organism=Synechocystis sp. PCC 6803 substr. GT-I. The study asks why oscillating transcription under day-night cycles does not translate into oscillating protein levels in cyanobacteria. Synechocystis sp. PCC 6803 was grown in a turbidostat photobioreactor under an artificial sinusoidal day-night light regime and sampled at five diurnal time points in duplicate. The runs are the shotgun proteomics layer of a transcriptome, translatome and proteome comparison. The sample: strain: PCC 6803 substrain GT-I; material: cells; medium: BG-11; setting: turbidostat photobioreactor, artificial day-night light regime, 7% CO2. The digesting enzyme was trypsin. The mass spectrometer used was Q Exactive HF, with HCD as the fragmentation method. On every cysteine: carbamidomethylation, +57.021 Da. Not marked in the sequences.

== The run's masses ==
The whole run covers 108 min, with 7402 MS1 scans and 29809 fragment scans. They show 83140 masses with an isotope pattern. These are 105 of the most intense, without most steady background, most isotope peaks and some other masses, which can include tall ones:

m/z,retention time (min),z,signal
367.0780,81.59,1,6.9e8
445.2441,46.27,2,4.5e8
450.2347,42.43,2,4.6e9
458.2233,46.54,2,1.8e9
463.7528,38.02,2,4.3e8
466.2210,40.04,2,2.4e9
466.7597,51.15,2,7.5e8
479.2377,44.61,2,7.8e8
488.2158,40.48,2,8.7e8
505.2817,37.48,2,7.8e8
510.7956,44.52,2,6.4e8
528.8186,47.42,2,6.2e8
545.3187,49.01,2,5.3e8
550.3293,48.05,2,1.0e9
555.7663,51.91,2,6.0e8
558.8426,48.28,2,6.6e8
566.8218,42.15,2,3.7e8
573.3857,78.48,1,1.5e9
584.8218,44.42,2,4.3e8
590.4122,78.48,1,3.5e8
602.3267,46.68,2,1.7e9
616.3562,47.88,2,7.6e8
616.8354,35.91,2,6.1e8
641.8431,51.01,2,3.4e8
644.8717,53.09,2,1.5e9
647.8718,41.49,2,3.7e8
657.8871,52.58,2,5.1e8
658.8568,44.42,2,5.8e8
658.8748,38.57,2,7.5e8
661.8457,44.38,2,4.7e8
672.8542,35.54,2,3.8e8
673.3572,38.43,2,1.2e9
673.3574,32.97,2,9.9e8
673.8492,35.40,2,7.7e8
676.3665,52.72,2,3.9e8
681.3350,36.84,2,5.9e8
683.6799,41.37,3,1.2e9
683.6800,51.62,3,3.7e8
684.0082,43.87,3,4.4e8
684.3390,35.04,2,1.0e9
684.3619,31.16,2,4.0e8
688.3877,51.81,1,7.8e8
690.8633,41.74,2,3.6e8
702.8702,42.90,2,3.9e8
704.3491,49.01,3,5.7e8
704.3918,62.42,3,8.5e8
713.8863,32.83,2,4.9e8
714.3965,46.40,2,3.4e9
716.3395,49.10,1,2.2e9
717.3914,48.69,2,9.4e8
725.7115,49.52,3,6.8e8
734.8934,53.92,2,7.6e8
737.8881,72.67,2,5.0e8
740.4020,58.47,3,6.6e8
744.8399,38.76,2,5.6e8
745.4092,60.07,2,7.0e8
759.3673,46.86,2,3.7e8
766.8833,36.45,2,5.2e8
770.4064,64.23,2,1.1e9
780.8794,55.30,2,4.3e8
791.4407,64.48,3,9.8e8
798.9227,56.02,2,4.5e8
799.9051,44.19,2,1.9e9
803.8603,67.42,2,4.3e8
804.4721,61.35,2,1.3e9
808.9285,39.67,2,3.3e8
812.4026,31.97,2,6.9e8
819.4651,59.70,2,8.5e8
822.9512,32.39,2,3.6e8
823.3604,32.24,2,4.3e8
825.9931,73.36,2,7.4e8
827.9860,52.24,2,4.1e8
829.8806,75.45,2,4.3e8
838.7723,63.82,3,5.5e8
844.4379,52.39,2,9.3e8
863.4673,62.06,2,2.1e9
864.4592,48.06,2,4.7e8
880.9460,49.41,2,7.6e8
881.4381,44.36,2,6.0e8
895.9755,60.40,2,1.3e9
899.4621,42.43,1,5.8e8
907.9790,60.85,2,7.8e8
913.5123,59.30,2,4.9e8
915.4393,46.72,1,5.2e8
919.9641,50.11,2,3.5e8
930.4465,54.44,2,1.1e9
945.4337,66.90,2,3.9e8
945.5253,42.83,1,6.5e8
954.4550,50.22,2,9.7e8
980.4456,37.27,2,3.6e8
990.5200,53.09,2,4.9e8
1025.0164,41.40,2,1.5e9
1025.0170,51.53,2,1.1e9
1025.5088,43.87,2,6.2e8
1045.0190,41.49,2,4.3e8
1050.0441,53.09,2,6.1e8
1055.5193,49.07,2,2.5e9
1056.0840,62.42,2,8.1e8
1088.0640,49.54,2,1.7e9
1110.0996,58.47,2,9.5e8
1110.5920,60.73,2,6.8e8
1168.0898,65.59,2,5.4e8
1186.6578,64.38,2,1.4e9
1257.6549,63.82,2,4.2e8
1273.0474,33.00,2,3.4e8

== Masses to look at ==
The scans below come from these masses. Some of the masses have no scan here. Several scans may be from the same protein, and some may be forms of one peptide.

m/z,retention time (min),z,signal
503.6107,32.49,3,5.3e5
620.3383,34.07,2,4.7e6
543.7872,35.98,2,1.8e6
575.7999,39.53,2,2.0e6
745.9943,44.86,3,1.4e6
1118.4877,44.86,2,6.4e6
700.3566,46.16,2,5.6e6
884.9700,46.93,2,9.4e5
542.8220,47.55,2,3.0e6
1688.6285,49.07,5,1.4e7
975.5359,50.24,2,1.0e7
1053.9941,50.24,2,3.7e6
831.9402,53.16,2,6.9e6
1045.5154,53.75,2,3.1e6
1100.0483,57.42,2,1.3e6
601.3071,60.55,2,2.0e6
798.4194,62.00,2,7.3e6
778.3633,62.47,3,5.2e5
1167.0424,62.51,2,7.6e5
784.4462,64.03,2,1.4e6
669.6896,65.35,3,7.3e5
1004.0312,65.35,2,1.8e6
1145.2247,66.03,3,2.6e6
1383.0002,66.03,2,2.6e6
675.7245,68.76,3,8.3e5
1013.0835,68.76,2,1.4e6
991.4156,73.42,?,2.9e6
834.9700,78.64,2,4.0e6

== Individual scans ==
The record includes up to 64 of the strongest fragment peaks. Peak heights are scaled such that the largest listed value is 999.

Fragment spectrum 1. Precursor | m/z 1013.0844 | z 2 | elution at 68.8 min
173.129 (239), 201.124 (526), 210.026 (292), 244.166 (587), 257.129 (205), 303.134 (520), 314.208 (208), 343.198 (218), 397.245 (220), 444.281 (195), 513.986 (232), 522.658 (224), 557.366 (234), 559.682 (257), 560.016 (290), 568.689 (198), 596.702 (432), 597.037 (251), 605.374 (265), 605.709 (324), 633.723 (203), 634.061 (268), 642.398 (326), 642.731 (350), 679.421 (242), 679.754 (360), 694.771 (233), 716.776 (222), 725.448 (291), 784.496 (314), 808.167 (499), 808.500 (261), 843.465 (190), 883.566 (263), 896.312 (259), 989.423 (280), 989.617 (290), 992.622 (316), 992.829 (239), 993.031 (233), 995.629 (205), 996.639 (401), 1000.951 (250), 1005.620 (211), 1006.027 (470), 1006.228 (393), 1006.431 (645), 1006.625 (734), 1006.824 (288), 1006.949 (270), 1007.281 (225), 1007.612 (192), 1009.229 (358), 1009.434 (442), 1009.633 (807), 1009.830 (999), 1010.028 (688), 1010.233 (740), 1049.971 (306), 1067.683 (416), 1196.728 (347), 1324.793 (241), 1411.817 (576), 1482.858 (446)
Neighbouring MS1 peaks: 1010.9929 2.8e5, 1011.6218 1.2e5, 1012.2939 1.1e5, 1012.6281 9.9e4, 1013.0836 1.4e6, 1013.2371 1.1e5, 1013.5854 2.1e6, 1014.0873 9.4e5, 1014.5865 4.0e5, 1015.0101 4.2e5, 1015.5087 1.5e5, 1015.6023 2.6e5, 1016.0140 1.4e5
Leading candidate: SILTQASQEALVQVLSLPK
Match confidence: 99%
Could also be: n/a
Protein: PatA subfamily (slr1693, P74294)
Peaks accounted for:
  244.166 y2
  444.281 y4
  557.366 y5
  784.496 y7
  883.566 y8
  996.639 y9
  1067.683 y10
  1196.728 y11
  1324.793 y12
  1411.817 y13
  1482.858 y14
  201.124 b2
  314.208 b3
  397.245 b4-H2O
  173.129 a2
  343.198 int(LTQ)

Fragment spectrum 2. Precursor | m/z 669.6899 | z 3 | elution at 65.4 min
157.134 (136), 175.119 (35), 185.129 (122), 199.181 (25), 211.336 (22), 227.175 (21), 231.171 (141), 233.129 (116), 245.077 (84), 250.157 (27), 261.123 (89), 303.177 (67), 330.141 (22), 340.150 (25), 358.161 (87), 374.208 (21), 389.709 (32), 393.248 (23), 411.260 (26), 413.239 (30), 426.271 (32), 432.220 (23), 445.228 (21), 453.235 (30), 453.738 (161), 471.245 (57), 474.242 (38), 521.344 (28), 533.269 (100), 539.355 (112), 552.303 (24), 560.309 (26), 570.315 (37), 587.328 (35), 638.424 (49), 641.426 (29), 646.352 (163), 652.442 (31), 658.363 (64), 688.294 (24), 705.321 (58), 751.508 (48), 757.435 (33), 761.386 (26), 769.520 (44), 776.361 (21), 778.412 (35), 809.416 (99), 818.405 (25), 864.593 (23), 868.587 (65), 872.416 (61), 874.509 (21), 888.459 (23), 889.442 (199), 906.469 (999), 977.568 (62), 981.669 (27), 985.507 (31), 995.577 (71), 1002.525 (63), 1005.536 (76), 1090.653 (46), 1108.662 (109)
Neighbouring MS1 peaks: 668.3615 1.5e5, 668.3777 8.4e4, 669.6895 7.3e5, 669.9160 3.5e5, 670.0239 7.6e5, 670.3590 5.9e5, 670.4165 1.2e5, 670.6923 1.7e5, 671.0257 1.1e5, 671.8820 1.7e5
Leading candidate: ALLDFSNQLVPYLTEQR
Match confidence: 99%
Could also be: n/a
Protein: Uncharacterized protein (sll7090, Q6ZEA8)
Peaks accounted for:
  175.119 y1
  303.177 y2
  432.220 y3
  533.269 y4
  646.352 y5
  809.416 y6
  906.469 y7
  453.738 y7++
  1005.536 y8
  185.129 b2
  413.239 b4
  560.309 b5
  761.386 b7
  889.442 b8
  1002.525 b9
  888.459 y7-H2O
  445.228 y7-NH3++
  872.416 b8-NH3
  985.507 b9-NH3
  157.134 a2
  199.181 int(LL-CO)
  227.175 int(LL)
  233.129 int(PY-CO)
  261.123 int(PY)
  330.141 int(SNQ)
  374.208 int(PYL)
Probable co-eluting peptide: EDLIVKPLSILV/2 at m/z 669.92, with y2 231.171, b2 245.077, b3 358.161, b4 471.245, b5 570.315, y6 641.426, y7 769.520, y8 868.587, y9 981.669, b9 995.577, b10 1108.662

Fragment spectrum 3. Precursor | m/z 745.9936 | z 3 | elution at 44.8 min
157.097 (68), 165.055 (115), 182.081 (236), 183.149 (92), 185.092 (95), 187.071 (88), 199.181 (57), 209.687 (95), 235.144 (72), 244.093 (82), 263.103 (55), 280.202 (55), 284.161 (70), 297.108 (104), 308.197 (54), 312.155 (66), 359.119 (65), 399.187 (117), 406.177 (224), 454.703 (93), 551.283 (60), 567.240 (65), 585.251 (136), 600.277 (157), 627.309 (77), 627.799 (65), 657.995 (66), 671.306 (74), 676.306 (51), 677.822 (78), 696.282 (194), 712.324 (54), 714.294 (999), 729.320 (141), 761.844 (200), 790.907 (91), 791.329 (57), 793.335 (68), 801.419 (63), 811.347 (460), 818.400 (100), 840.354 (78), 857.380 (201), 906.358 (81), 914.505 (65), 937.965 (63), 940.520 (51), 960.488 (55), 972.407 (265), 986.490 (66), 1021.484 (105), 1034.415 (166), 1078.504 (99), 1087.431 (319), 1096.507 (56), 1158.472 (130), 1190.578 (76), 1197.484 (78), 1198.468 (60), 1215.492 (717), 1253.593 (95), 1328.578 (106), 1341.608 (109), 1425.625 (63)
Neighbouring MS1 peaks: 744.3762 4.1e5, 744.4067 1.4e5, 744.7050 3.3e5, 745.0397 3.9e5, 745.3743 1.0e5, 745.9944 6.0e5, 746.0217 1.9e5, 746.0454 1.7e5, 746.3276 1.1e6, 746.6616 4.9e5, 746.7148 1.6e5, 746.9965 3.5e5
Leading candidate: SPVDGEEPPIGADDQERFDY
Match confidence: 98%
Could also be: n/a
Protein: Ycf66-like protein (slr0503, Q55823)
Peaks accounted for:
  182.081 y1
  297.108 y2
  600.277 y4
  729.320 y5
  857.380 y6
  972.407 y7
  1087.431 y8
  1158.472 y9
  1215.492 y10
  1328.578 y11
  1425.625 y12
  761.844 y13++
  185.092 b2
  284.161 b3
  399.187 b4
  585.251 b6
  714.294 b7
  811.347 b8
  1021.484 b10
  1078.504 b11
  840.354 y6-NH3
  1197.484 y10-H2O
  1198.468 y10-NH3
  567.240 b6-H2O
  696.282 b7-H2O
  793.335 b8-H2O
  157.097 a2
  187.071 int(GE)
  244.093 int(DQ)
  263.103 int(FD)
  308.197 int(PPI)
  312.155 int(PVD)
  359.119 int(DDQ)
  551.283 int(PPIGAD)

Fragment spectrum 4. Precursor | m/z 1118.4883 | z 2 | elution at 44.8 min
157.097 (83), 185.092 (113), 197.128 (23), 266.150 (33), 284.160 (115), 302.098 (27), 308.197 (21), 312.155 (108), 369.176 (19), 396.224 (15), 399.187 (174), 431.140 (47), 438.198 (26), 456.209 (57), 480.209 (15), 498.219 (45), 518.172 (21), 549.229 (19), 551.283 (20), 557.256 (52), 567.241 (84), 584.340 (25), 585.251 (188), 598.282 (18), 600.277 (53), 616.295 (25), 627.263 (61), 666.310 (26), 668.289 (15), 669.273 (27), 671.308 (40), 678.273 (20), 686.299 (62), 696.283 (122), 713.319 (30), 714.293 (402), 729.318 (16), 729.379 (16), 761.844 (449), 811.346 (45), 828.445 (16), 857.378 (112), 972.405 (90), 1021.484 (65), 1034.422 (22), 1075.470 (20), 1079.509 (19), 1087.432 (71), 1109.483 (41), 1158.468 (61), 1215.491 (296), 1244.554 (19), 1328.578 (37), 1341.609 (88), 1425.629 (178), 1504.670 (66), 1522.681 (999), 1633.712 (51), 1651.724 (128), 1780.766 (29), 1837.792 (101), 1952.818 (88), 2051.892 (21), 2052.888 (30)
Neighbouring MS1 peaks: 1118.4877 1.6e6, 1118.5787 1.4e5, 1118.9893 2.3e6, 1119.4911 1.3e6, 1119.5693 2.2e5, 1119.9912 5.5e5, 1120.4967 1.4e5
Same neutral mass as scan 3, at another charge and at about the same time. Shared peaks include that scan's y6, y7, y8, y9, y10, y11, y12 and y13++.
Leading candidate: SPVDGEEPPIGADDQERFDY
Match confidence: 99%
Could also be: n/a
Protein: Ycf66-like protein (slr0503, Q55823)
Peaks accounted for:
  600.277 y4
  729.318 y5
  857.378 y6
  972.405 y7
  1087.432 y8
  1158.468 y9
  1215.491 y10
  1328.578 y11
  1425.629 y12
  713.319 y12++
  1522.681 y13
  761.844 y13++
  1651.724 y14
  1780.766 y15
  1837.792 y16
  1952.818 y17
  2051.892 y18
  185.092 b2
  284.160 b3
  399.187 b4
  456.209 b5
  585.251 b6
  714.293 b7
  811.346 b8
  1021.484 b10
  1504.670 y13-H2O
  1633.712 y14-H2O
  266.150 b3-H2O
  438.198 b5-H2O
  567.241 b6-H2O
  696.283 b7-H2O
  157.097 a2
  557.256 a6
  686.299 a7
  1109.483 precursor-H2O++
  197.128 int(PV)
  302.098 int(DGE)
  308.197 int(PPI)
  312.155 int(PVD)
  369.176 int(PVDG)
  431.140 int(DGEE)
  498.219 int(PVDGE)
  551.283 int(PPIGAD)
  627.263 int(PVDGEE)
  2052.888 y18 isotope

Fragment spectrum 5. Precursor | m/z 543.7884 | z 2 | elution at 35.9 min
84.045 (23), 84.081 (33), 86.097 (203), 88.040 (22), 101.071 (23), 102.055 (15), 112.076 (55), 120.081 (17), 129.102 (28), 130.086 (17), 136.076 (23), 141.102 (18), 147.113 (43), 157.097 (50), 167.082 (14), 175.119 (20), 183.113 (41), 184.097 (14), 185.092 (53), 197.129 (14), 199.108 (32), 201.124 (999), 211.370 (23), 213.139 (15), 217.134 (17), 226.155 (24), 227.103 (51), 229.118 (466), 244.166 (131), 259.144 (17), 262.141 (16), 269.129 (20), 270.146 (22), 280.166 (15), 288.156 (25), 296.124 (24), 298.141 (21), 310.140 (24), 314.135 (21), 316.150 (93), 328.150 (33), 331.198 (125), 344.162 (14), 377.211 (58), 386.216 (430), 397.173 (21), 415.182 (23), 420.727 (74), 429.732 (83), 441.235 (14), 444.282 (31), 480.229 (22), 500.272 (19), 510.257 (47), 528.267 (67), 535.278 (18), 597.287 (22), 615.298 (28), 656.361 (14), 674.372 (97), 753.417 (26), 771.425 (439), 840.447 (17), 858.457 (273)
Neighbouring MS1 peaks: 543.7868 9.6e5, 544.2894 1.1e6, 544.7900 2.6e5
Leading candidate: DLSPETLSPK
Match confidence: 99%
Could also be: n/a
Protein: Sll0169 protein (sll0169, Q55559)
Peaks accounted for:
  147.113 y1
  244.166 y2
  331.198 y3
  444.282 y4
  674.372 y6
  771.425 y7
  386.216 y7++
  858.457 y8
  429.732 y8++
  229.118 b2
  316.150 b3
  129.102 y1-H2O
  130.086 y1-NH3
  226.155 y2-H2O
  656.361 y6-H2O
  753.417 y7-H2O
  377.211 y7-H2O++
  840.447 y8-H2O
  420.727 y8-H2O++
  298.141 b3-H2O
  88.040 a1
  201.124 a2
  288.156 a3
  535.278 precursor-NH3++
  157.097 int(SP-CO)
  167.082 int(SP-H2O)
  185.092 int(SP)
  199.108 int(PE-CO)
  227.103 int(PE)
  296.124 int(SPE-H2O)
  310.140 int(PET-H2O)
  314.135 int(SPE)
  328.150 int(PET)
  415.182 int(SPET)
  441.235 int(PETL)
  528.267 int(PETLS)
  84.045 immonium E-H2O
  84.081 immonium K-NH3
  86.097 immonium L/I
  102.055 immonium E

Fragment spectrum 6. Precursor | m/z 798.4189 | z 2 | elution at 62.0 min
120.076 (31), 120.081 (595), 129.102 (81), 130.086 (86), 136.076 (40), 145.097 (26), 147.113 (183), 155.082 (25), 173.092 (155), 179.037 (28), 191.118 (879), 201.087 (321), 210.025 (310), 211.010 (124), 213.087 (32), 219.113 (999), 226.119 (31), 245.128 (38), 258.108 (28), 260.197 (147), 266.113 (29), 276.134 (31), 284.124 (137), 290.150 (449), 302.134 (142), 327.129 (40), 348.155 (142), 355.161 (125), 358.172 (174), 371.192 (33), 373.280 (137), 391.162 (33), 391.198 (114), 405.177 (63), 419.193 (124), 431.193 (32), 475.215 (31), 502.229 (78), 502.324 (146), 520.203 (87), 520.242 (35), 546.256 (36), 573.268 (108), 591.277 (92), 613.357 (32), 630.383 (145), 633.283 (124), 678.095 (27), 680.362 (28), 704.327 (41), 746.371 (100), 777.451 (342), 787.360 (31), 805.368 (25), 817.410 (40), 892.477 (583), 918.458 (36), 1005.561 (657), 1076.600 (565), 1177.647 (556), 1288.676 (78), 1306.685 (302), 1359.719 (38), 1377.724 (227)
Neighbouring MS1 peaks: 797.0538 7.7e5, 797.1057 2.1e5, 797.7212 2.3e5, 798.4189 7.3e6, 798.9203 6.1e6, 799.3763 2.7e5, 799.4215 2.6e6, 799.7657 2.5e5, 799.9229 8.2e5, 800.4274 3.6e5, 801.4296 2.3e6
Leading candidate: AFAETALDFQELLK
Match confidence: 99%
Could also be: n/a
Protein: Slr0723 protein (slr0723, P72668)
Peaks accounted for:
  147.113 y1
  260.197 y2
  373.280 y3
  502.324 y4
  630.383 y5
  777.451 y6
  892.477 y7
  1005.561 y8
  1076.600 y9
  1177.647 y10
  1306.685 y11
  1377.724 y12
  219.113 b2
  290.150 b3
  419.193 b4
  520.242 b5
  591.277 b6
  129.102 y1-H2O
  130.086 y1-NH3
  613.357 y5-NH3
  1288.676 y11-H2O
  1359.719 y12-H2O
  680.362 y12-H2O++
  502.229 b5-H2O
  573.268 b6-H2O
  191.118 a2
  391.198 a4
  145.097 int(TA-CO)
  155.082 int(TA-H2O)
  173.092 int(TA)
  201.087 int(AE)
  258.108 int(QE)
  276.134 int(FQ)
  284.124 int(AET-H2O)
  302.134 int(AET)
  348.155 int(FAE)
  371.192 int(QEL)
  391.162 int(DFQ)
  405.177 int(FQE)
  520.203 int(DFQE)
  120.081 immonium F

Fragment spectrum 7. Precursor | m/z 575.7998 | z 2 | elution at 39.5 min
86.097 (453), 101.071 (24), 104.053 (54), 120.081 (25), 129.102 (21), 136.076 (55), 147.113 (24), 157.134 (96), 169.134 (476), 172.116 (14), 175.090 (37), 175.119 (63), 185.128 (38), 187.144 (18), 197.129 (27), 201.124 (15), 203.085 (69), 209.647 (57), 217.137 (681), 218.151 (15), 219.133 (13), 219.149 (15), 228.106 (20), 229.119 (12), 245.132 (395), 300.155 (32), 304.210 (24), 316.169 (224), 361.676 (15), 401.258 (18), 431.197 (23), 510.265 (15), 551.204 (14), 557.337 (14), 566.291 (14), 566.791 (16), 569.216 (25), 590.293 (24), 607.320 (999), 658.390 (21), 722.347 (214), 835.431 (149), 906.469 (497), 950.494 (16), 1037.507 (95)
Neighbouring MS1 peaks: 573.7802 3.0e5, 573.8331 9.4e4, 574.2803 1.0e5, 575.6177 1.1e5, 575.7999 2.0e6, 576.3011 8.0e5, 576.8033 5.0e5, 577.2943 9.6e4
Leading candidate: IMAIDPYTAR
Match confidence: 99%
Could also be: n/a
Protein: Slr0723 protein (slr0723, P72668)
Peaks accounted for:
  175.119 y1
  510.265 y4
  607.320 y5
  722.347 y6
  361.676 y6++
  835.431 y7
  906.469 y8
  1037.507 y9
  245.132 b2
  316.169 b3
  590.293 y5-NH3
  217.137 a2
  566.791 precursor-H2O++
  157.134 int(AI-CO)
  175.090 int(MA-CO)
  185.128 int(AI)
  201.124 int(ID-CO)
  203.085 int(MA)
  229.119 int(ID)
  300.155 int(AID)
  431.197 int(MAID)
  86.097 immonium L/I
  104.053 immonium M
  136.076 immonium Y

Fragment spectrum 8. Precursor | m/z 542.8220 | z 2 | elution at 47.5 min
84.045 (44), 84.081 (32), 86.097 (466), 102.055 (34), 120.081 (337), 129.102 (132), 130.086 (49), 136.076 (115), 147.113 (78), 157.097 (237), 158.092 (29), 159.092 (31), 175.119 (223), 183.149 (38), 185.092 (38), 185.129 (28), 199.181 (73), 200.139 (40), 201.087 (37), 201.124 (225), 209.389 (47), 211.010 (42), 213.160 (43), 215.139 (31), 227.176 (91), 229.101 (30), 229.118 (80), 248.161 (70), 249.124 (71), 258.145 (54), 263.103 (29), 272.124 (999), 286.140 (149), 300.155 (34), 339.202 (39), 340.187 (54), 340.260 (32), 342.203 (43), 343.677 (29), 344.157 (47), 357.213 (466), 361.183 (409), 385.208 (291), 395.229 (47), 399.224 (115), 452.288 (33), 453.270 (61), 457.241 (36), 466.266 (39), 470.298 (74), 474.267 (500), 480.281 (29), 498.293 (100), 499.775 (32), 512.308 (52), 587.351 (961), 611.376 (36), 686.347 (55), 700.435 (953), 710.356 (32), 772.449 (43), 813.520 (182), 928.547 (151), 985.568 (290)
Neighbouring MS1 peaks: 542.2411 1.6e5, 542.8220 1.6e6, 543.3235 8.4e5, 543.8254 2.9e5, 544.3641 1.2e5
Leading candidate: VGDIILLGER
Match confidence: 99%
Could also be: n/a
Protein: Sll1252 protein (sll1252, P74082)
Peaks accounted for:
  175.119 y1
  361.183 y3
  474.267 y4
  587.351 y5
  700.435 y6
  813.520 y7
  928.547 y8
  985.568 y9
  157.097 b2
  272.124 b3
  385.208 b4
  498.293 b5
  611.376 b6
  158.092 y1-NH3
  344.157 y3-NH3
  457.241 y4-NH3
  480.281 b5-H2O
  129.102 a2
  357.213 a4
  470.298 a5
  199.181 int(II-CO)
  201.124 int(DI-CO)
  227.176 int(II)
  229.118 int(DI)
  286.140 int(GDI)
  300.155 int(LGE)
  340.260 int(IIL)
  342.203 int(DII)
  399.224 int(GDII)
  84.045 immonium E-H2O
  86.097 immonium L/I
  102.055 immonium E

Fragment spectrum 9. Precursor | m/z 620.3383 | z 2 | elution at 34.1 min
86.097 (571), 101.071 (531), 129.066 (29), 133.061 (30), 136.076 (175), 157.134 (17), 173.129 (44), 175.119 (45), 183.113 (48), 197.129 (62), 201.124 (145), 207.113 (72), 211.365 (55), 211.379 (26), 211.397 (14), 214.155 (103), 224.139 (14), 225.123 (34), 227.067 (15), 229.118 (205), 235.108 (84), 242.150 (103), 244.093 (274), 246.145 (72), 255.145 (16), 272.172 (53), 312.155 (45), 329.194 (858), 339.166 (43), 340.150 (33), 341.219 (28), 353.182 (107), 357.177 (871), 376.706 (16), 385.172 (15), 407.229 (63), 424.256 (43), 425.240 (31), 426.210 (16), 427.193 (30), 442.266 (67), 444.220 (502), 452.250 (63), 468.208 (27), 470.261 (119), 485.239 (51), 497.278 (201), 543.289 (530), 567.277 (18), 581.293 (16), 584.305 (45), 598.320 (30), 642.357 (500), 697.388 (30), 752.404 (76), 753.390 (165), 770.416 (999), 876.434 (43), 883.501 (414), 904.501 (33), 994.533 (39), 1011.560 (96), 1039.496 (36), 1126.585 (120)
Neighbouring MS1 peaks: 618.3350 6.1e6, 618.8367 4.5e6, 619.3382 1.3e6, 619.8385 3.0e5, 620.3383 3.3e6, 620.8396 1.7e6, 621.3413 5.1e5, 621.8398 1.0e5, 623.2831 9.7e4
Leading candidate: IDQIQVVN(deam)GPR
Match confidence: 99%
Could also be: n/a
Protein: Sll0169 protein (sll0169, Q55559)
Peaks accounted for:
  175.119 y1
  272.172 y2
  329.194 y3
  444.220 y4
  543.289 y5
  642.357 y6
  770.416 y7
  883.501 y8
  1011.560 y9
  1126.585 y10
  229.118 b2
  357.177 b3
  470.261 b4
  598.320 b5
  697.388 b6
  255.145 y2-NH3
  426.210 y4-H2O
  427.193 y4-NH3
  753.390 y7-NH3
  994.533 y9-NH3
  339.166 b3-H2O
  340.150 b3-NH3
  452.250 b4-H2O
  581.293 b5-NH3
  201.124 a2
  442.266 a4
  214.155 int(QI-CO)
  242.150 int(QI)
  244.093 int(DQ)
  341.219 int(IQV)
  485.239 int(DQIQ)
  86.097 immonium L/I
  101.071 immonium Q

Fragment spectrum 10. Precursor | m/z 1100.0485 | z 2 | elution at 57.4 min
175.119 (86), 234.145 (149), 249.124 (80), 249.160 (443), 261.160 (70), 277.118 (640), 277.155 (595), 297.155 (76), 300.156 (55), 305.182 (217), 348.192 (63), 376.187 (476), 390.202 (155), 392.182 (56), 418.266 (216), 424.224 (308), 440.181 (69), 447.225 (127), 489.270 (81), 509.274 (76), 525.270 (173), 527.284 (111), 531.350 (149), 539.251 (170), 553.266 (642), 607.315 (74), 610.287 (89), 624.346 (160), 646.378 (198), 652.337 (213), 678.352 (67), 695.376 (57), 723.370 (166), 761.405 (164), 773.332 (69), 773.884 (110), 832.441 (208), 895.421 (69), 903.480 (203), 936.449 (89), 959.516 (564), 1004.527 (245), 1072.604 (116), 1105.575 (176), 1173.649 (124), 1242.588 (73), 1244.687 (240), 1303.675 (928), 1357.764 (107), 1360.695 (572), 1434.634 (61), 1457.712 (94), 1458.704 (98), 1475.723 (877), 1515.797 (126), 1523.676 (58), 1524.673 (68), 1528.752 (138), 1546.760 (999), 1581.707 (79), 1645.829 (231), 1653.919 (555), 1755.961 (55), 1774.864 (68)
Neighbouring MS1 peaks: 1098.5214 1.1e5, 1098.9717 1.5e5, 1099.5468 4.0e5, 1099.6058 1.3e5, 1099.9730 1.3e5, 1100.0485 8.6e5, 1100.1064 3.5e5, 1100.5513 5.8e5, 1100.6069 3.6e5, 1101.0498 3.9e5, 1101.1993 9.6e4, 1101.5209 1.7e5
Leading candidate: YIFEVAN(deam)GPTTTAADDILASK at M+1
Match confidence: 90%
Could also be: n/a
Protein: NADP-specific glutamate dehydrogenase (gdhA, P54386)
Peaks accounted for:
  234.145 y2
  305.182 y3
  418.266 y4
  531.350 y5
  646.378 y6
  761.405 y7
  832.441 y8
  903.480 y9
  1004.527 y10
  1105.575 y11
  1303.675 y13
  1360.695 y14
  1475.723 y15
  1546.760 y16
  773.884 y16++
  1645.829 y17
  1774.864 y18
  277.155 b2
  424.224 b3
  553.266 b4
  652.337 b5
  723.370 b6
  895.421 b8
  1457.712 y15-H2O
  1458.704 y15-NH3
  1528.752 y16-H2O
  249.160 a2
  525.270 a4
  695.376 a6
  249.124 int(FE-CO)
  261.160 int(IF)
  277.118 int(FE)
  300.156 int(EVA)
  376.187 int(FEV)
  390.202 int(IFE)
  447.225 int(FEVA)
  489.270 int(IFEV)

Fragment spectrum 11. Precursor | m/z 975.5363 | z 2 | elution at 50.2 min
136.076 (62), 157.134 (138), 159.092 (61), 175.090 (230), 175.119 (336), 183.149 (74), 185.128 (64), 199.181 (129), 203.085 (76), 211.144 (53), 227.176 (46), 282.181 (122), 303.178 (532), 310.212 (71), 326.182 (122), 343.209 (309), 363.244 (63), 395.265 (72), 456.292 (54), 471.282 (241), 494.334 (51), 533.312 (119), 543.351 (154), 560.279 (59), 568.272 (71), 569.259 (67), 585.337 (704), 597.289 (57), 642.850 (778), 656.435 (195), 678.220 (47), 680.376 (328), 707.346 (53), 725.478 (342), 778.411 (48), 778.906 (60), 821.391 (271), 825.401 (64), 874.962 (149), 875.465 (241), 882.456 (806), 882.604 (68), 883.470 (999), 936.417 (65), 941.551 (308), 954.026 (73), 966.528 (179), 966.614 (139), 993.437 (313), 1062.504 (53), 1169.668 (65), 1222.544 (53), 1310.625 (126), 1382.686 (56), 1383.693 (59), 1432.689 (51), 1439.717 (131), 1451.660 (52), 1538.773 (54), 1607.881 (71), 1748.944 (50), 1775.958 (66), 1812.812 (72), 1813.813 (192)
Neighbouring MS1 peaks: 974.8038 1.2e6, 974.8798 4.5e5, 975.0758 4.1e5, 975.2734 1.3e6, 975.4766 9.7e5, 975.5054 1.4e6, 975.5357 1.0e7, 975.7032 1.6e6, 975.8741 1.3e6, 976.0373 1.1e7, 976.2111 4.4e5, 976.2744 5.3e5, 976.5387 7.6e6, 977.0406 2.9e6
Leading candidate: ALPLVGDDIDTDRIIPAR
Match confidence: 99%
Could also be: n/a
Protein: 3-isopropylmalate dehydratase small subunit (leuD, P74207)
Peaks accounted for:
  175.119 y1
  343.209 y3
  456.292 y4
  725.478 y6
  941.551 y8
  1169.668 y10
  585.337 y10++
  642.850 y11++
  778.411 y14++
  883.470 y16++
  185.128 b2
  282.181 b3
  395.265 b4
  494.334 b5
  1607.881 b15
  1775.958 b17
  326.182 y3-NH3
  1382.686 y12-NH3
  1439.717 y13-NH3
  1538.773 y14-NH3
  874.962 y16-NH3++
  157.134 a2
  966.528 precursor-H2O++
  183.149 int(LP-CO)
  199.181 int(II-CO)
  211.144 int(LP)
  227.176 int(II)
  310.212 int(PLV)
  597.289 int(PLVGDD)
  778.906 y14++ isotope
  875.465 y16-NH3++ isotope
  1383.693 y12-NH3 isotope

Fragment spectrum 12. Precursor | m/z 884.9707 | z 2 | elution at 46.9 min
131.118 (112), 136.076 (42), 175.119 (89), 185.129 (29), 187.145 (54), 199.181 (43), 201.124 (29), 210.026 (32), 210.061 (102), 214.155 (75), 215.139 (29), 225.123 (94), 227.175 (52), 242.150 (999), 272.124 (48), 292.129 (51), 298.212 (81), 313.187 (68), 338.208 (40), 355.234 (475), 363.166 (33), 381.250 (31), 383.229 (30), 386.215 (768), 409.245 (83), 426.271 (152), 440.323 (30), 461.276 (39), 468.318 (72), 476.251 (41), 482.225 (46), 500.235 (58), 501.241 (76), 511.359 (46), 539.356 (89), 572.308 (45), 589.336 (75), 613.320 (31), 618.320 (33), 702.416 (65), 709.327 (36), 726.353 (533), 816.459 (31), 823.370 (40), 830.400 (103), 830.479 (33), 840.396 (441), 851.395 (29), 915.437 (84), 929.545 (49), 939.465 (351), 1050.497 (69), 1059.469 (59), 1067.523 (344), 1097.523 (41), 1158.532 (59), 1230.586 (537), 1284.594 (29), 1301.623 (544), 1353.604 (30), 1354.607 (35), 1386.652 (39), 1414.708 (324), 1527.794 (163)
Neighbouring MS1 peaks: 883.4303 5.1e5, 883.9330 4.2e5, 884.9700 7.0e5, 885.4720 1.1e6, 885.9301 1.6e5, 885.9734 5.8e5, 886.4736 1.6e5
Leading candidate: LQILAYQVNPQDPNR
Match confidence: 99%
Could also be: n/a
Protein: Sll0169 protein (sll0169, Q55559)
Peaks accounted for:
  175.119 y1
  386.215 y3
  501.241 y4
  726.353 y6
  840.396 y7
  939.465 y8
  1067.523 y9
  1230.586 y10
  1301.623 y11
  1414.708 y12
  1527.794 y13
  242.150 b2
  355.234 b3
  468.318 b4
  539.356 b5
  702.416 b6
  830.479 b7
  929.545 b8
  709.327 y6-NH3
  823.370 y7-NH3
  1050.497 y9-NH3
  1284.594 y11-NH3
  225.123 b2-NH3
  338.208 b3-NH3
  214.155 a2
  440.323 a4
  511.359 a5
  185.129 int(LA)
  199.181 int(IL-CO)
  227.175 int(IL)
  292.129 int(YQ)
  298.212 int(ILA)
  363.166 int(AYQ)
  426.271 int(QILA)
  461.276 int(ILAY)
  476.251 int(LAYQ)
  136.076 immonium Y

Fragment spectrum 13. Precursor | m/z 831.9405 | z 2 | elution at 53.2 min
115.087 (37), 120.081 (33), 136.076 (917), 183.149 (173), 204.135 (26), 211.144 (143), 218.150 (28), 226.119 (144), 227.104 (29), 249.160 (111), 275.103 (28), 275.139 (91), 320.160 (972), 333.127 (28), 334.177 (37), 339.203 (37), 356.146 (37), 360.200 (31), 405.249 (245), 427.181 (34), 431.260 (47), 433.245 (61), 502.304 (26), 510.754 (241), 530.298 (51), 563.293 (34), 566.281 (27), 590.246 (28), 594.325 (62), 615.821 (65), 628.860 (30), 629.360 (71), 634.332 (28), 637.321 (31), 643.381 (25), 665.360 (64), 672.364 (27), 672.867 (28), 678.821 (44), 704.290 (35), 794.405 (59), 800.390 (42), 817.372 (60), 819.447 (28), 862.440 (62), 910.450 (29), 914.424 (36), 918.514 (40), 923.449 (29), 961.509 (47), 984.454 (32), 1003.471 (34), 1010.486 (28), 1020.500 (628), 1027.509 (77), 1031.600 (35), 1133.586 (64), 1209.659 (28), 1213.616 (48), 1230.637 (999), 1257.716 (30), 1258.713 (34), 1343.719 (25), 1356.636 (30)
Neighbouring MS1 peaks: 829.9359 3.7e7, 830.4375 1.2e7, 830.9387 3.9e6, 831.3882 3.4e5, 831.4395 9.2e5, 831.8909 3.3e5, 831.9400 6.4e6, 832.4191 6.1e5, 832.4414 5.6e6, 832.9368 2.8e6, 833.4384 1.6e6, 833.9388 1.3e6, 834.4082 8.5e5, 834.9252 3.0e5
Leading candidate: VGYIPLPEEAYNLGK
Match confidence: 99%
Could also be: n/a
Protein: Protein SphX (sphX, Q55200)
Peaks accounted for:
  204.135 y2
  431.260 y4
  594.325 y5
  665.360 y6
  794.405 y7
  923.449 y8
  1020.500 y9
  510.754 y9++
  1133.586 y10
  1230.637 y11
  615.821 y11++
  1343.719 y12
  672.364 y12++
  320.160 b3
  433.245 b4
  530.298 b5
  643.381 b6
  1003.471 y9-NH3
  1213.616 y11-NH3
  405.249 a4
  502.304 a5
  183.149 int(IP-CO)
  211.144 int(IP)
  227.104 int(PE)
  334.177 int(GYI)
  356.146 int(PEE)
  427.181 int(PEEA)
  566.281 int(PLPEE)
  590.246 int(PEEAY)
  637.321 int(PLPEEA)
  704.290 int(PEEAYN)
  136.076 immonium Y
  672.867 y12++ isotope
Probable co-eluting peptide: LGFTGDLVEVAPGYAR/2 at m/z 832.94, with y5 563.293, y6 634.332, y8 862.440, y9 961.509

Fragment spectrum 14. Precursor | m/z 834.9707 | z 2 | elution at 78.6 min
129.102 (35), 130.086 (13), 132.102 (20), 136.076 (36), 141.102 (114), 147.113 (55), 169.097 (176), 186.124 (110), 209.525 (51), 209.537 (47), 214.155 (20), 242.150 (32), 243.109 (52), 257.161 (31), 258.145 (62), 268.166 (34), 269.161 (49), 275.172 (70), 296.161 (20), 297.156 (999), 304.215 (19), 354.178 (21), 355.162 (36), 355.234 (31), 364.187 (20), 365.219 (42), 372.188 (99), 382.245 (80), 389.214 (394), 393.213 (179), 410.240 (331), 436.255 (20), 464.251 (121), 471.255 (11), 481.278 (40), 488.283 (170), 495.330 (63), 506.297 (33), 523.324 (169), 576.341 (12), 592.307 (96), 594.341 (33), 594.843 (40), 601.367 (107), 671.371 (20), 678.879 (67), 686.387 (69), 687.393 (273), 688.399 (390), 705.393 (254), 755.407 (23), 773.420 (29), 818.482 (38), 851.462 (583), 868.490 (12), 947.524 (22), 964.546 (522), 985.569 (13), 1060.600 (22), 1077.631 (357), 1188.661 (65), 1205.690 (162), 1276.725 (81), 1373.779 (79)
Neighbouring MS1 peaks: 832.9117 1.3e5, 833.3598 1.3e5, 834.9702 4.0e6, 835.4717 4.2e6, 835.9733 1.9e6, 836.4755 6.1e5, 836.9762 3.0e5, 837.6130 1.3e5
Leading candidate: (pyro)-QAIPAQLLYSLVNQK
Match confidence: 99%
Could also be: n/a
Protein: PatA subfamily (slr1693, P74294)
Peaks accounted for:
  147.113 y1
  275.172 y2
  389.214 y3
  488.283 y4
  601.367 y5
  688.399 y6
  851.462 y7
  964.546 y8
  1077.631 y9
  1205.690 y10
  1276.725 y11
  1373.779 y12
  687.393 y12++
  296.161 b3
  393.213 b4
  464.251 b5
  592.307 b6
  705.393 b7
  818.482 b8
  129.102 y1-H2O
  130.086 y1-NH3
  257.161 y2-H2O
  258.145 y2-NH3
  372.188 y3-NH3
  471.255 y4-NH3
  671.371 y6-NH3
  947.524 y8-NH3
  1060.600 y9-NH3
  1188.661 y10-NH3
  594.341 y10-H2O++
  678.879 y12-NH3++
  268.166 a3
  365.219 a4
  436.255 a5
  141.102 int(PA-CO)
  169.097 int(PA)
  214.155 int(QL-CO)
  242.150 int(QL)
  243.109 int(NQ)
  297.156 int(PAQ)
  355.234 int(QLL)
  364.187 int(LYS)
  410.240 int(IPAQ)
  523.324 int(PAQLL)
  686.387 int(PAQLLY)
  136.076 immonium Y
  594.843 y10-H2O++ isotope

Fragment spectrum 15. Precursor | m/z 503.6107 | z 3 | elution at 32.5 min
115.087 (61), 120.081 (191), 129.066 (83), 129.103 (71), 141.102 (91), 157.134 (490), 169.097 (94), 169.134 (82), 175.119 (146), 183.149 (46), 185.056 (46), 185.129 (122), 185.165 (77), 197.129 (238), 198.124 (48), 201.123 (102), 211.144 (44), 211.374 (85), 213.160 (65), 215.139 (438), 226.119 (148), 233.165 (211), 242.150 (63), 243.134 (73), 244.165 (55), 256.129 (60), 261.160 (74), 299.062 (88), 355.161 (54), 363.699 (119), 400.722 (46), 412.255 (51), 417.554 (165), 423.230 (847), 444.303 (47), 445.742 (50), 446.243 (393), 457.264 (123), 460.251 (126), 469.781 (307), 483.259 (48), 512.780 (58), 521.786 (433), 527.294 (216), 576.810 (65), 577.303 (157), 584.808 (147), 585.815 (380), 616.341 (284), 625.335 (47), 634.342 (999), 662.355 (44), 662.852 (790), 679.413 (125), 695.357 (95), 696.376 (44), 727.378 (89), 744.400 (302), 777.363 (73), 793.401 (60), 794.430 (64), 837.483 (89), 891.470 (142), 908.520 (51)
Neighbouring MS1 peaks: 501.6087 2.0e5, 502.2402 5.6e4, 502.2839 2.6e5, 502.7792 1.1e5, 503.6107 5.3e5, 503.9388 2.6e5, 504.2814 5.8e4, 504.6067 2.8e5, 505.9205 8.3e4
Leading candidate: AIGVDN(deam)GRGPVLPSR
Match confidence: 90%
Could also be: n/a
Protein: Protein SphX (sphX, Q55200)
Peaks accounted for:
  175.119 y1
  469.781 y9++
  527.294 y10++
  584.808 y11++
  634.342 y12++
  423.230 y12+++
  662.852 y13++
  185.129 b2
  242.150 b3
  625.335 y12-H2O++
  157.134 a2

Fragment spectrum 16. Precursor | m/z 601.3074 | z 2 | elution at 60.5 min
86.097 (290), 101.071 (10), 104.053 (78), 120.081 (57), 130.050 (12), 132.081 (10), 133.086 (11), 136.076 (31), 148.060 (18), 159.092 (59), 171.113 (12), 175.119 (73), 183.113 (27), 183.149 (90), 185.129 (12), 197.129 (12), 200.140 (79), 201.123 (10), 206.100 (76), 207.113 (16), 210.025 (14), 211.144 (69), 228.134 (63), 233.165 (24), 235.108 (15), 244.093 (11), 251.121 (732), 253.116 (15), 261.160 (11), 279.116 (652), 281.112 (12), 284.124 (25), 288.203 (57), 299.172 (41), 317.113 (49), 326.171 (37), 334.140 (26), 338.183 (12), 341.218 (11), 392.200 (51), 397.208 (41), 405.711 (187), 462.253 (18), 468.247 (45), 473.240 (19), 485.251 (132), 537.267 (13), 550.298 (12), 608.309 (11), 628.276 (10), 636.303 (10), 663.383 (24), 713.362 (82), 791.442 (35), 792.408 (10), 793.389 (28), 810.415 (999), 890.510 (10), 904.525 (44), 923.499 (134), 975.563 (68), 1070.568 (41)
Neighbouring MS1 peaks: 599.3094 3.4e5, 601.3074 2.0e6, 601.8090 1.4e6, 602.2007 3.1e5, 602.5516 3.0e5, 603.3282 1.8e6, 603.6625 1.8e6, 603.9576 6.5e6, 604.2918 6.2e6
Leading candidate: MFIPLDFYR
Match confidence: 99%
Could also be: n/a
Protein: Sll0169 protein (sll0169, Q55559)
Peaks accounted for:
  175.119 y1
  338.183 y2
  485.251 y3
  713.362 y5
  810.415 y6
  405.711 y6++
  923.499 y7
  462.253 y7++
  1070.568 y8
  279.116 b2
  392.200 b3
  792.408 y6-H2O
  793.389 y6-NH3
  251.121 a2
  183.149 int(IP-CO)
  211.144 int(IP)
  233.165 int(FI-CO)
  261.160 int(FI)
  326.171 int(PLD)
  473.240 int(PLDF)
  636.303 int(PLDFY)
  86.097 immonium L/I
  104.053 immonium M
  120.081 immonium F
  136.076 immonium Y

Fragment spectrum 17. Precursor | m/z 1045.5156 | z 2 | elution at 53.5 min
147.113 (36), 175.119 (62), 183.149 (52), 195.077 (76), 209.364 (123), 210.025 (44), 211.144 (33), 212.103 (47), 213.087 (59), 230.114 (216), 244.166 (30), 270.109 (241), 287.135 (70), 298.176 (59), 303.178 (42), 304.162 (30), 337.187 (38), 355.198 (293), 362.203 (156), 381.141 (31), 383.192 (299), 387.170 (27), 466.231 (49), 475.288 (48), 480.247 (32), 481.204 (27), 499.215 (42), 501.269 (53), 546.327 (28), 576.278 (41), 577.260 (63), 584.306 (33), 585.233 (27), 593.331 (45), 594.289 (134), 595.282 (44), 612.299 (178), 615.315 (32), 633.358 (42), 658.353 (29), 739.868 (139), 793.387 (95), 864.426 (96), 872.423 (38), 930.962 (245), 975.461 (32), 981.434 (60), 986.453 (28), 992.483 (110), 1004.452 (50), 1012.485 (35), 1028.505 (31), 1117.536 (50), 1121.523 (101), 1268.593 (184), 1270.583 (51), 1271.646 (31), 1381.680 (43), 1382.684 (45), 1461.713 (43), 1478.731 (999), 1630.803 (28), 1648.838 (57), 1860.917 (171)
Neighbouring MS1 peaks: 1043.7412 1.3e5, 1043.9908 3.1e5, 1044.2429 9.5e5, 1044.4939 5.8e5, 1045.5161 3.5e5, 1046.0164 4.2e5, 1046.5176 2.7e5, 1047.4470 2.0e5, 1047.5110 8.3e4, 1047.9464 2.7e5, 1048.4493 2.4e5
Leading candidate: TQPDGLPIFEQACSAISQK
Match confidence: 99%
Could also be: n/a
Protein: Uncharacterized protein (sll7090, Q6ZEA8)
Peaks accounted for:
  147.113 y1
  362.203 y3
  475.288 y4
  546.327 y5
  633.358 y6
  793.387 y7
  864.426 y8
  992.483 y9
  1121.523 y10
  1268.593 y11
  1381.680 y12
  1478.731 y13
  739.868 y13++
  1648.838 y15
  1860.917 y17
  930.962 y17++
  230.114 b2
  499.215 b5
  612.299 b6
  975.461 y9-NH3
  1461.713 y13-NH3
  212.103 b2-H2O
  213.087 b2-NH3
  481.204 b5-H2O
  594.289 b6-H2O
  584.306 a6
  183.149 int(LP-CO)
  211.144 int(LP)
  270.109 int(PDG)
  383.192 int(PDGL)
  480.247 int(PDGLP)
  593.331 int(PDGLPI)
  615.315 int(PIFEQ)
  1382.684 y12 isotope

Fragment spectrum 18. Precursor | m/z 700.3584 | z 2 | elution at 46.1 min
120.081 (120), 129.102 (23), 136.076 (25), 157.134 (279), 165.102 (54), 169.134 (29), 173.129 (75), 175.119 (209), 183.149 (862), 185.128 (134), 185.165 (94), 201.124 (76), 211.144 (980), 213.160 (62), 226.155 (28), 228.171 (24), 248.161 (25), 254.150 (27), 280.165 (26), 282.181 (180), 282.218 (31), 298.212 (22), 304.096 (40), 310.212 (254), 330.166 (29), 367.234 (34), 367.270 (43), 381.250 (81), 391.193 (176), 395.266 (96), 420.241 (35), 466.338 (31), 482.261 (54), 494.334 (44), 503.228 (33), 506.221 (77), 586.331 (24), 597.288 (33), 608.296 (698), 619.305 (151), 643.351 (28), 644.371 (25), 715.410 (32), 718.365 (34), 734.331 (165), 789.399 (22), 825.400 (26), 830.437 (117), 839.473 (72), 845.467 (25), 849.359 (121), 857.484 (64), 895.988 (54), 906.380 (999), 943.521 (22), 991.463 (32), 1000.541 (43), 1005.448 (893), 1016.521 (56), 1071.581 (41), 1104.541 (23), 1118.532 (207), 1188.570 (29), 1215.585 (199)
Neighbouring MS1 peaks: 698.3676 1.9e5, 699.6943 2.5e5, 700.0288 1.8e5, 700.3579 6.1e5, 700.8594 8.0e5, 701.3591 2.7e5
Relative to scan 11, this peptide measures about 550.36 Da lighter. Shared peaks include scan 11's b2, b3, b4, b5 and y1. Moved by the same mass, divided by the ion's charge: scan 11's y8 to 391.193 (y3 here), y10 to 619.305 (y5 here), y14++ to 503.228 (y9++ here), y16++ to 608.296 (y11++ here).
Leading candidate: ALPLVGDDIDTDR
Match confidence: 99%
Could also be: n/a
Protein: 3-isopropylmalate dehydratase small subunit (leuD, P74207)
Peaks accounted for:
  175.119 y1
  391.193 y3
  506.221 y4
  619.305 y5
  734.331 y6
  849.359 y7
  906.380 y8
  1005.448 y9
  503.228 y9++
  1118.532 y10
  1215.585 y11
  608.296 y11++
  185.128 b2
  282.181 b3
  395.266 b4
  494.334 b5
  157.134 a2
  367.270 a4
  466.338 a5
  183.149 int(LP-CO)
  185.165 int(LV-CO)
  211.144 int(LP)
  213.160 int(LV)
  310.212 int(PLV)
  330.166 int(IDT)
  367.234 int(PLVG)
  482.261 int(PLVGD)
  597.288 int(PLVGDD)

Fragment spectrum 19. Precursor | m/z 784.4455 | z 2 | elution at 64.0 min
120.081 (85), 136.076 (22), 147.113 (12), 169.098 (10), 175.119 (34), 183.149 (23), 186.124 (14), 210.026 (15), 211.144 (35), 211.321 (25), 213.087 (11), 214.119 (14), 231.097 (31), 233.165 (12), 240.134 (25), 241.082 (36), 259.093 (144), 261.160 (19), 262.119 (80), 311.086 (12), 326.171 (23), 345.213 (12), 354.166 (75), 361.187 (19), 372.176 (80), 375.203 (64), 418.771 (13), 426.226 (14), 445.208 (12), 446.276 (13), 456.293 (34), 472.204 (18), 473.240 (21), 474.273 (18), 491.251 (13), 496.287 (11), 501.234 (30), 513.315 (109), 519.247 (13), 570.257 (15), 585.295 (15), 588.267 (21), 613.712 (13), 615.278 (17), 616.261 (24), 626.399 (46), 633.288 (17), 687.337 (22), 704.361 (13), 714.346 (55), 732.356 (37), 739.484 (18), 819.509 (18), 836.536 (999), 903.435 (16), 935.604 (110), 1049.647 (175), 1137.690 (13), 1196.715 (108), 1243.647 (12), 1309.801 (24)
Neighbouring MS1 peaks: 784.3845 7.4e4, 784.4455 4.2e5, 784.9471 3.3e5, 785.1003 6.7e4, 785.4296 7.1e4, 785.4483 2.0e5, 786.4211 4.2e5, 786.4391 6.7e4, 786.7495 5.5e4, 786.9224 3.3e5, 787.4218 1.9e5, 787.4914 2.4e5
Leading candidate: EELFNVPLLGPAIR
Match confidence: 99%
Could also be: n/a
Protein: 1-acyl-sn-glycerol-3-phosphate acyltransferase (sll1848, P74498)
Peaks accounted for:
  175.119 y1
  456.293 y4
  513.315 y5
  626.399 y6
  739.484 y7
  836.536 y8
  418.771 y8++
  935.604 y9
  1049.647 y10
  1196.715 y11
  1309.801 y12
  259.093 b2
  372.176 b3
  519.247 b4
  633.288 b5
  732.356 b6
  496.287 y5-NH3
  819.509 y8-NH3
  241.082 b2-H2O
  354.166 b3-H2O
  501.234 b4-H2O
  615.278 b5-H2O
  616.261 b5-NH3
  714.346 b6-H2O
  231.097 a2
  491.251 a4
  704.361 a6
  169.098 int(PA)
  183.149 int(PL-CO)
  186.124 int(NV-CO)
  211.144 int(PL)
  214.119 int(NV)
  233.165 int(LF-CO)
  261.160 int(LF)
  262.119 int(FN)
  361.187 int(FNV)
  375.203 int(LFN)
  474.273 int(LFNV)
  120.081 immonium F

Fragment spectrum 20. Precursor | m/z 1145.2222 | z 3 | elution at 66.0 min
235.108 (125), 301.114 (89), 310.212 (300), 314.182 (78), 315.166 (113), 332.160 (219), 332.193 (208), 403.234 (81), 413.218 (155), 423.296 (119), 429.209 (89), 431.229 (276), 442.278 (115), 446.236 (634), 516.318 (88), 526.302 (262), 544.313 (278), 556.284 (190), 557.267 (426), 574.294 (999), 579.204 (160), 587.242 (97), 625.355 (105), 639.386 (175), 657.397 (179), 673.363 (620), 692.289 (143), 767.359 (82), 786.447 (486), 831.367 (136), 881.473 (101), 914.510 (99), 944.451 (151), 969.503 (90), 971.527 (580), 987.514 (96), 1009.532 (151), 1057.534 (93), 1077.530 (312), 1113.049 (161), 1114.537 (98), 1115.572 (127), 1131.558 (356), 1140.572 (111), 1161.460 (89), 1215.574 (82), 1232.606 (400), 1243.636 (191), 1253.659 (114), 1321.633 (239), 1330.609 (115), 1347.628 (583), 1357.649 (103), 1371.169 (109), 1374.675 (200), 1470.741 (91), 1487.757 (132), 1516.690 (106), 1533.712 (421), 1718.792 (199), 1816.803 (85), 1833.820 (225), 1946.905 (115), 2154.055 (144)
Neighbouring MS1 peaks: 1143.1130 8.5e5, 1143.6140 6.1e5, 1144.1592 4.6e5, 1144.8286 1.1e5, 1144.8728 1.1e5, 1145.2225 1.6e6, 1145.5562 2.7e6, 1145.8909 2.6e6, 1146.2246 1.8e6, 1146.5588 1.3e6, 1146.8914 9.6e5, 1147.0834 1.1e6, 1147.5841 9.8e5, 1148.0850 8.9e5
Leading candidate: SFPVILSDGAQQMLLDGQWDTCGQLVQNQGK
Match confidence: 99%
Could also be: n/a
Protein: 3-isopropylmalate dehydratase small subunit (leuD, P74207)
Peaks accounted for:
  332.193 y3
  446.236 y4
  574.294 y5
  673.363 y6
  786.447 y7
  914.510 y8
  971.527 y9
  1131.558 y10
  1232.606 y11
  1347.628 y12
  1533.712 y13
  767.359 y13++
  1718.792 y15
  1833.820 y16
  1946.905 y17
  235.108 b2
  332.160 b3
  431.229 b4
  544.313 b5
  657.397 b6
  987.514 b10
  1115.572 b11
  1243.636 b12
  1374.675 b13
  1487.757 b14
  314.182 y3-H2O
  315.166 y3-NH3
  429.209 y4-NH3
  557.267 y5-NH3
  1114.537 y10-NH3
  1215.574 y11-NH3
  1330.609 y12-NH3
  1516.690 y13-NH3
  1816.803 y16-NH3
  413.218 b4-H2O
  526.302 b5-H2O
  639.386 b6-H2O
  969.503 b10-H2O
  1357.649 b13-NH3
  1470.741 b14-NH3
  403.234 a4
  516.318 a5
  301.114 int(DGQ)
  310.212 int(PVI)
  423.296 int(PVIL)
  625.355 int(PVILSD)

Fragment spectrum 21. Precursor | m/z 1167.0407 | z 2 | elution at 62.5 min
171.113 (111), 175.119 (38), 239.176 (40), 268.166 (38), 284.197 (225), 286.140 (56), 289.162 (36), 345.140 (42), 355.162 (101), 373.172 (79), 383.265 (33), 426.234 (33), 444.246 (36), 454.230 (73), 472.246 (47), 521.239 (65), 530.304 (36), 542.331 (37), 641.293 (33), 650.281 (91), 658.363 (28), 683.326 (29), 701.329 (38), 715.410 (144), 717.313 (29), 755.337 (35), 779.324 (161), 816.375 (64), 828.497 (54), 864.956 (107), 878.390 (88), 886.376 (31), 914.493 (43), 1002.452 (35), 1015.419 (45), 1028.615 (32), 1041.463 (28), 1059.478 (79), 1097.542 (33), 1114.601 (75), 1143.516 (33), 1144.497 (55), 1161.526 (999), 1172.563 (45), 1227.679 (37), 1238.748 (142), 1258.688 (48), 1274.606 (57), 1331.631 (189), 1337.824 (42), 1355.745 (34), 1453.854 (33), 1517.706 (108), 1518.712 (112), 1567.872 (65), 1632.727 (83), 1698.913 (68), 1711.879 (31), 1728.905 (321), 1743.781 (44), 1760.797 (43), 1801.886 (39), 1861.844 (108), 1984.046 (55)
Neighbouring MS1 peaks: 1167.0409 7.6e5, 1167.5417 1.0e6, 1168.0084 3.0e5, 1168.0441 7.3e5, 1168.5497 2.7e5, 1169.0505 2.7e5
Leading candidate: VADSVTQDWGIPWVEENMEK
Match confidence: 99%
Could also be: n/a
Protein: Uncharacterized protein (sll7090, Q6ZEA8)
Peaks accounted for:
  521.239 y4
  650.281 y5
  779.324 y6
  878.390 y7
  1161.526 y9
  1274.606 y10
  1331.631 y11
  1517.706 y12
  1632.727 y13
  1760.797 y14
  1861.844 y15
  171.113 b2
  286.140 b3
  373.172 b4
  816.375 b8
  1002.452 b9
  1059.478 b10
  1172.563 b11
  1143.516 y9-H2O
  1144.497 y9-NH3
  1743.781 y14-NH3
  355.162 b4-H2O
  454.230 b5-H2O
  1041.463 b10-H2O
  268.166 int(GIP)
  345.140 int(TQD)
  641.293 int(PWVEE)
  755.337 int(PWVEEN)
  1518.712 y12 isotope

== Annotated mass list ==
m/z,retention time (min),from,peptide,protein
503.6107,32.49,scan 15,AIGVDN(deam)GRGPVLPSR,sphX
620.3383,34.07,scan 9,IDQIQVVN(deam)GPR,Sll0169 protein (Q55559)
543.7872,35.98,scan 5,DLSPETLSPK,Sll0169 protein (Q55559)
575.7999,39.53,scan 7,IMAIDPYTAR,Slr0723 protein (P72668)
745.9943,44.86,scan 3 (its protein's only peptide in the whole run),SPVDGEEPPIGADDQERFDY,slr0503 (rests on one peptide)
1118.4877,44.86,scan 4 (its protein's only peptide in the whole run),SPVDGEEPPIGADDQERFDY,slr0503 (rests on one peptide)
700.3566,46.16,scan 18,ALPLVGDDIDTDR,leuD
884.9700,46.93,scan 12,LQILAYQVNPQDPNR,Sll0169 protein (Q55559)
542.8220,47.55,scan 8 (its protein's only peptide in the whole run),VGDIILLGER,Sll1252 protein (P74082) (rests on one peptide)
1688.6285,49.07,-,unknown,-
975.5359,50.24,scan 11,ALPLVGDDIDTDRIIPAR,leuD
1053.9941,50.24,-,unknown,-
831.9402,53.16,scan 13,VGYIPLPEEAYNLGK,sphX
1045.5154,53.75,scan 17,TQPDGLPIFEQACSAISQK,Uncharacterized protein (Q6ZEA8)
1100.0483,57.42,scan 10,YIFEVAN(deam)GPTTTAADDILASK at M+1,gdhA
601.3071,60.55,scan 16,MFIPLDFYR,Sll0169 protein (Q55559)
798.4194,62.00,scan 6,AFAETALDFQELLK,Slr0723 protein (P72668)
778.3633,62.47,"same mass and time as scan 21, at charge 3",VADSVTQDWGIPWVEENMEK,Uncharacterized protein (Q6ZEA8)
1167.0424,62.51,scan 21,VADSVTQDWGIPWVEENMEK,Uncharacterized protein (Q6ZEA8)
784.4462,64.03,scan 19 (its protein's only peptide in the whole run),EELFNVPLLGPAIR,1-acyl-sn-glycerol-3-phosphate acyltransferase (P74498) (rests on one peptide)
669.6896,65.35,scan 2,ALLDFSNQLVPYLTEQR,Uncharacterized protein (Q6ZEA8)
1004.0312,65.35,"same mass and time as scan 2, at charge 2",ALLDFSNQLVPYLTEQR,Uncharacterized protein (Q6ZEA8)
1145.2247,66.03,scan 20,SFPVILSDGAQQMLLDGQWDTCGQLVQNQGK,leuD
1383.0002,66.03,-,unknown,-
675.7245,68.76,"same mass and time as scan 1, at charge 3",SILTQASQEALVQVLSLPK,PatA subfamily (P74294)
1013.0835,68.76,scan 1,SILTQASQEALVQVLSLPK,PatA subfamily (P74294)
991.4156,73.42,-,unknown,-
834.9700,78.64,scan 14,(pyro)-QAIPAQLLYSLVNQK,PatA subfamily (P74294)

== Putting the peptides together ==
- Scans 1 and 14: 2 peptides of PatA subfamily (slr1693, P74294). These scans cover residues 18-32 and 113-131 of its 380 residues.
- Scans 2, 17 and 21: 3 peptides of Uncharacterized protein (sll7090, Q6ZEA8). These scans cover residues 570-588, 596-615 and 724-740 of its 979 residues.
- Scans 5, 9, 12 and 16: 4 peptides of Sll0169 protein (sll0169, Q55559). These scans cover residues 1-9, 372-381, 645-659 and 704-714 of its 714 residues.
- Scans 6 and 7: 2 peptides of Slr0723 protein (slr0723, P72668). These scans cover residues 125-134 and 315-328 of its 363 residues.
- Scans 11, 18 and 20: 3 peptides of 3-isopropylmalate dehydratase small subunit (leuD, P74207). These scans cover residues 11-28 and 152-182 of its 200 residues.
- Scans 13 and 15: 2 peptides of Protein SphX (sphX, Q55200). These scans cover residues 227-241 and 289-303 of its 336 residues.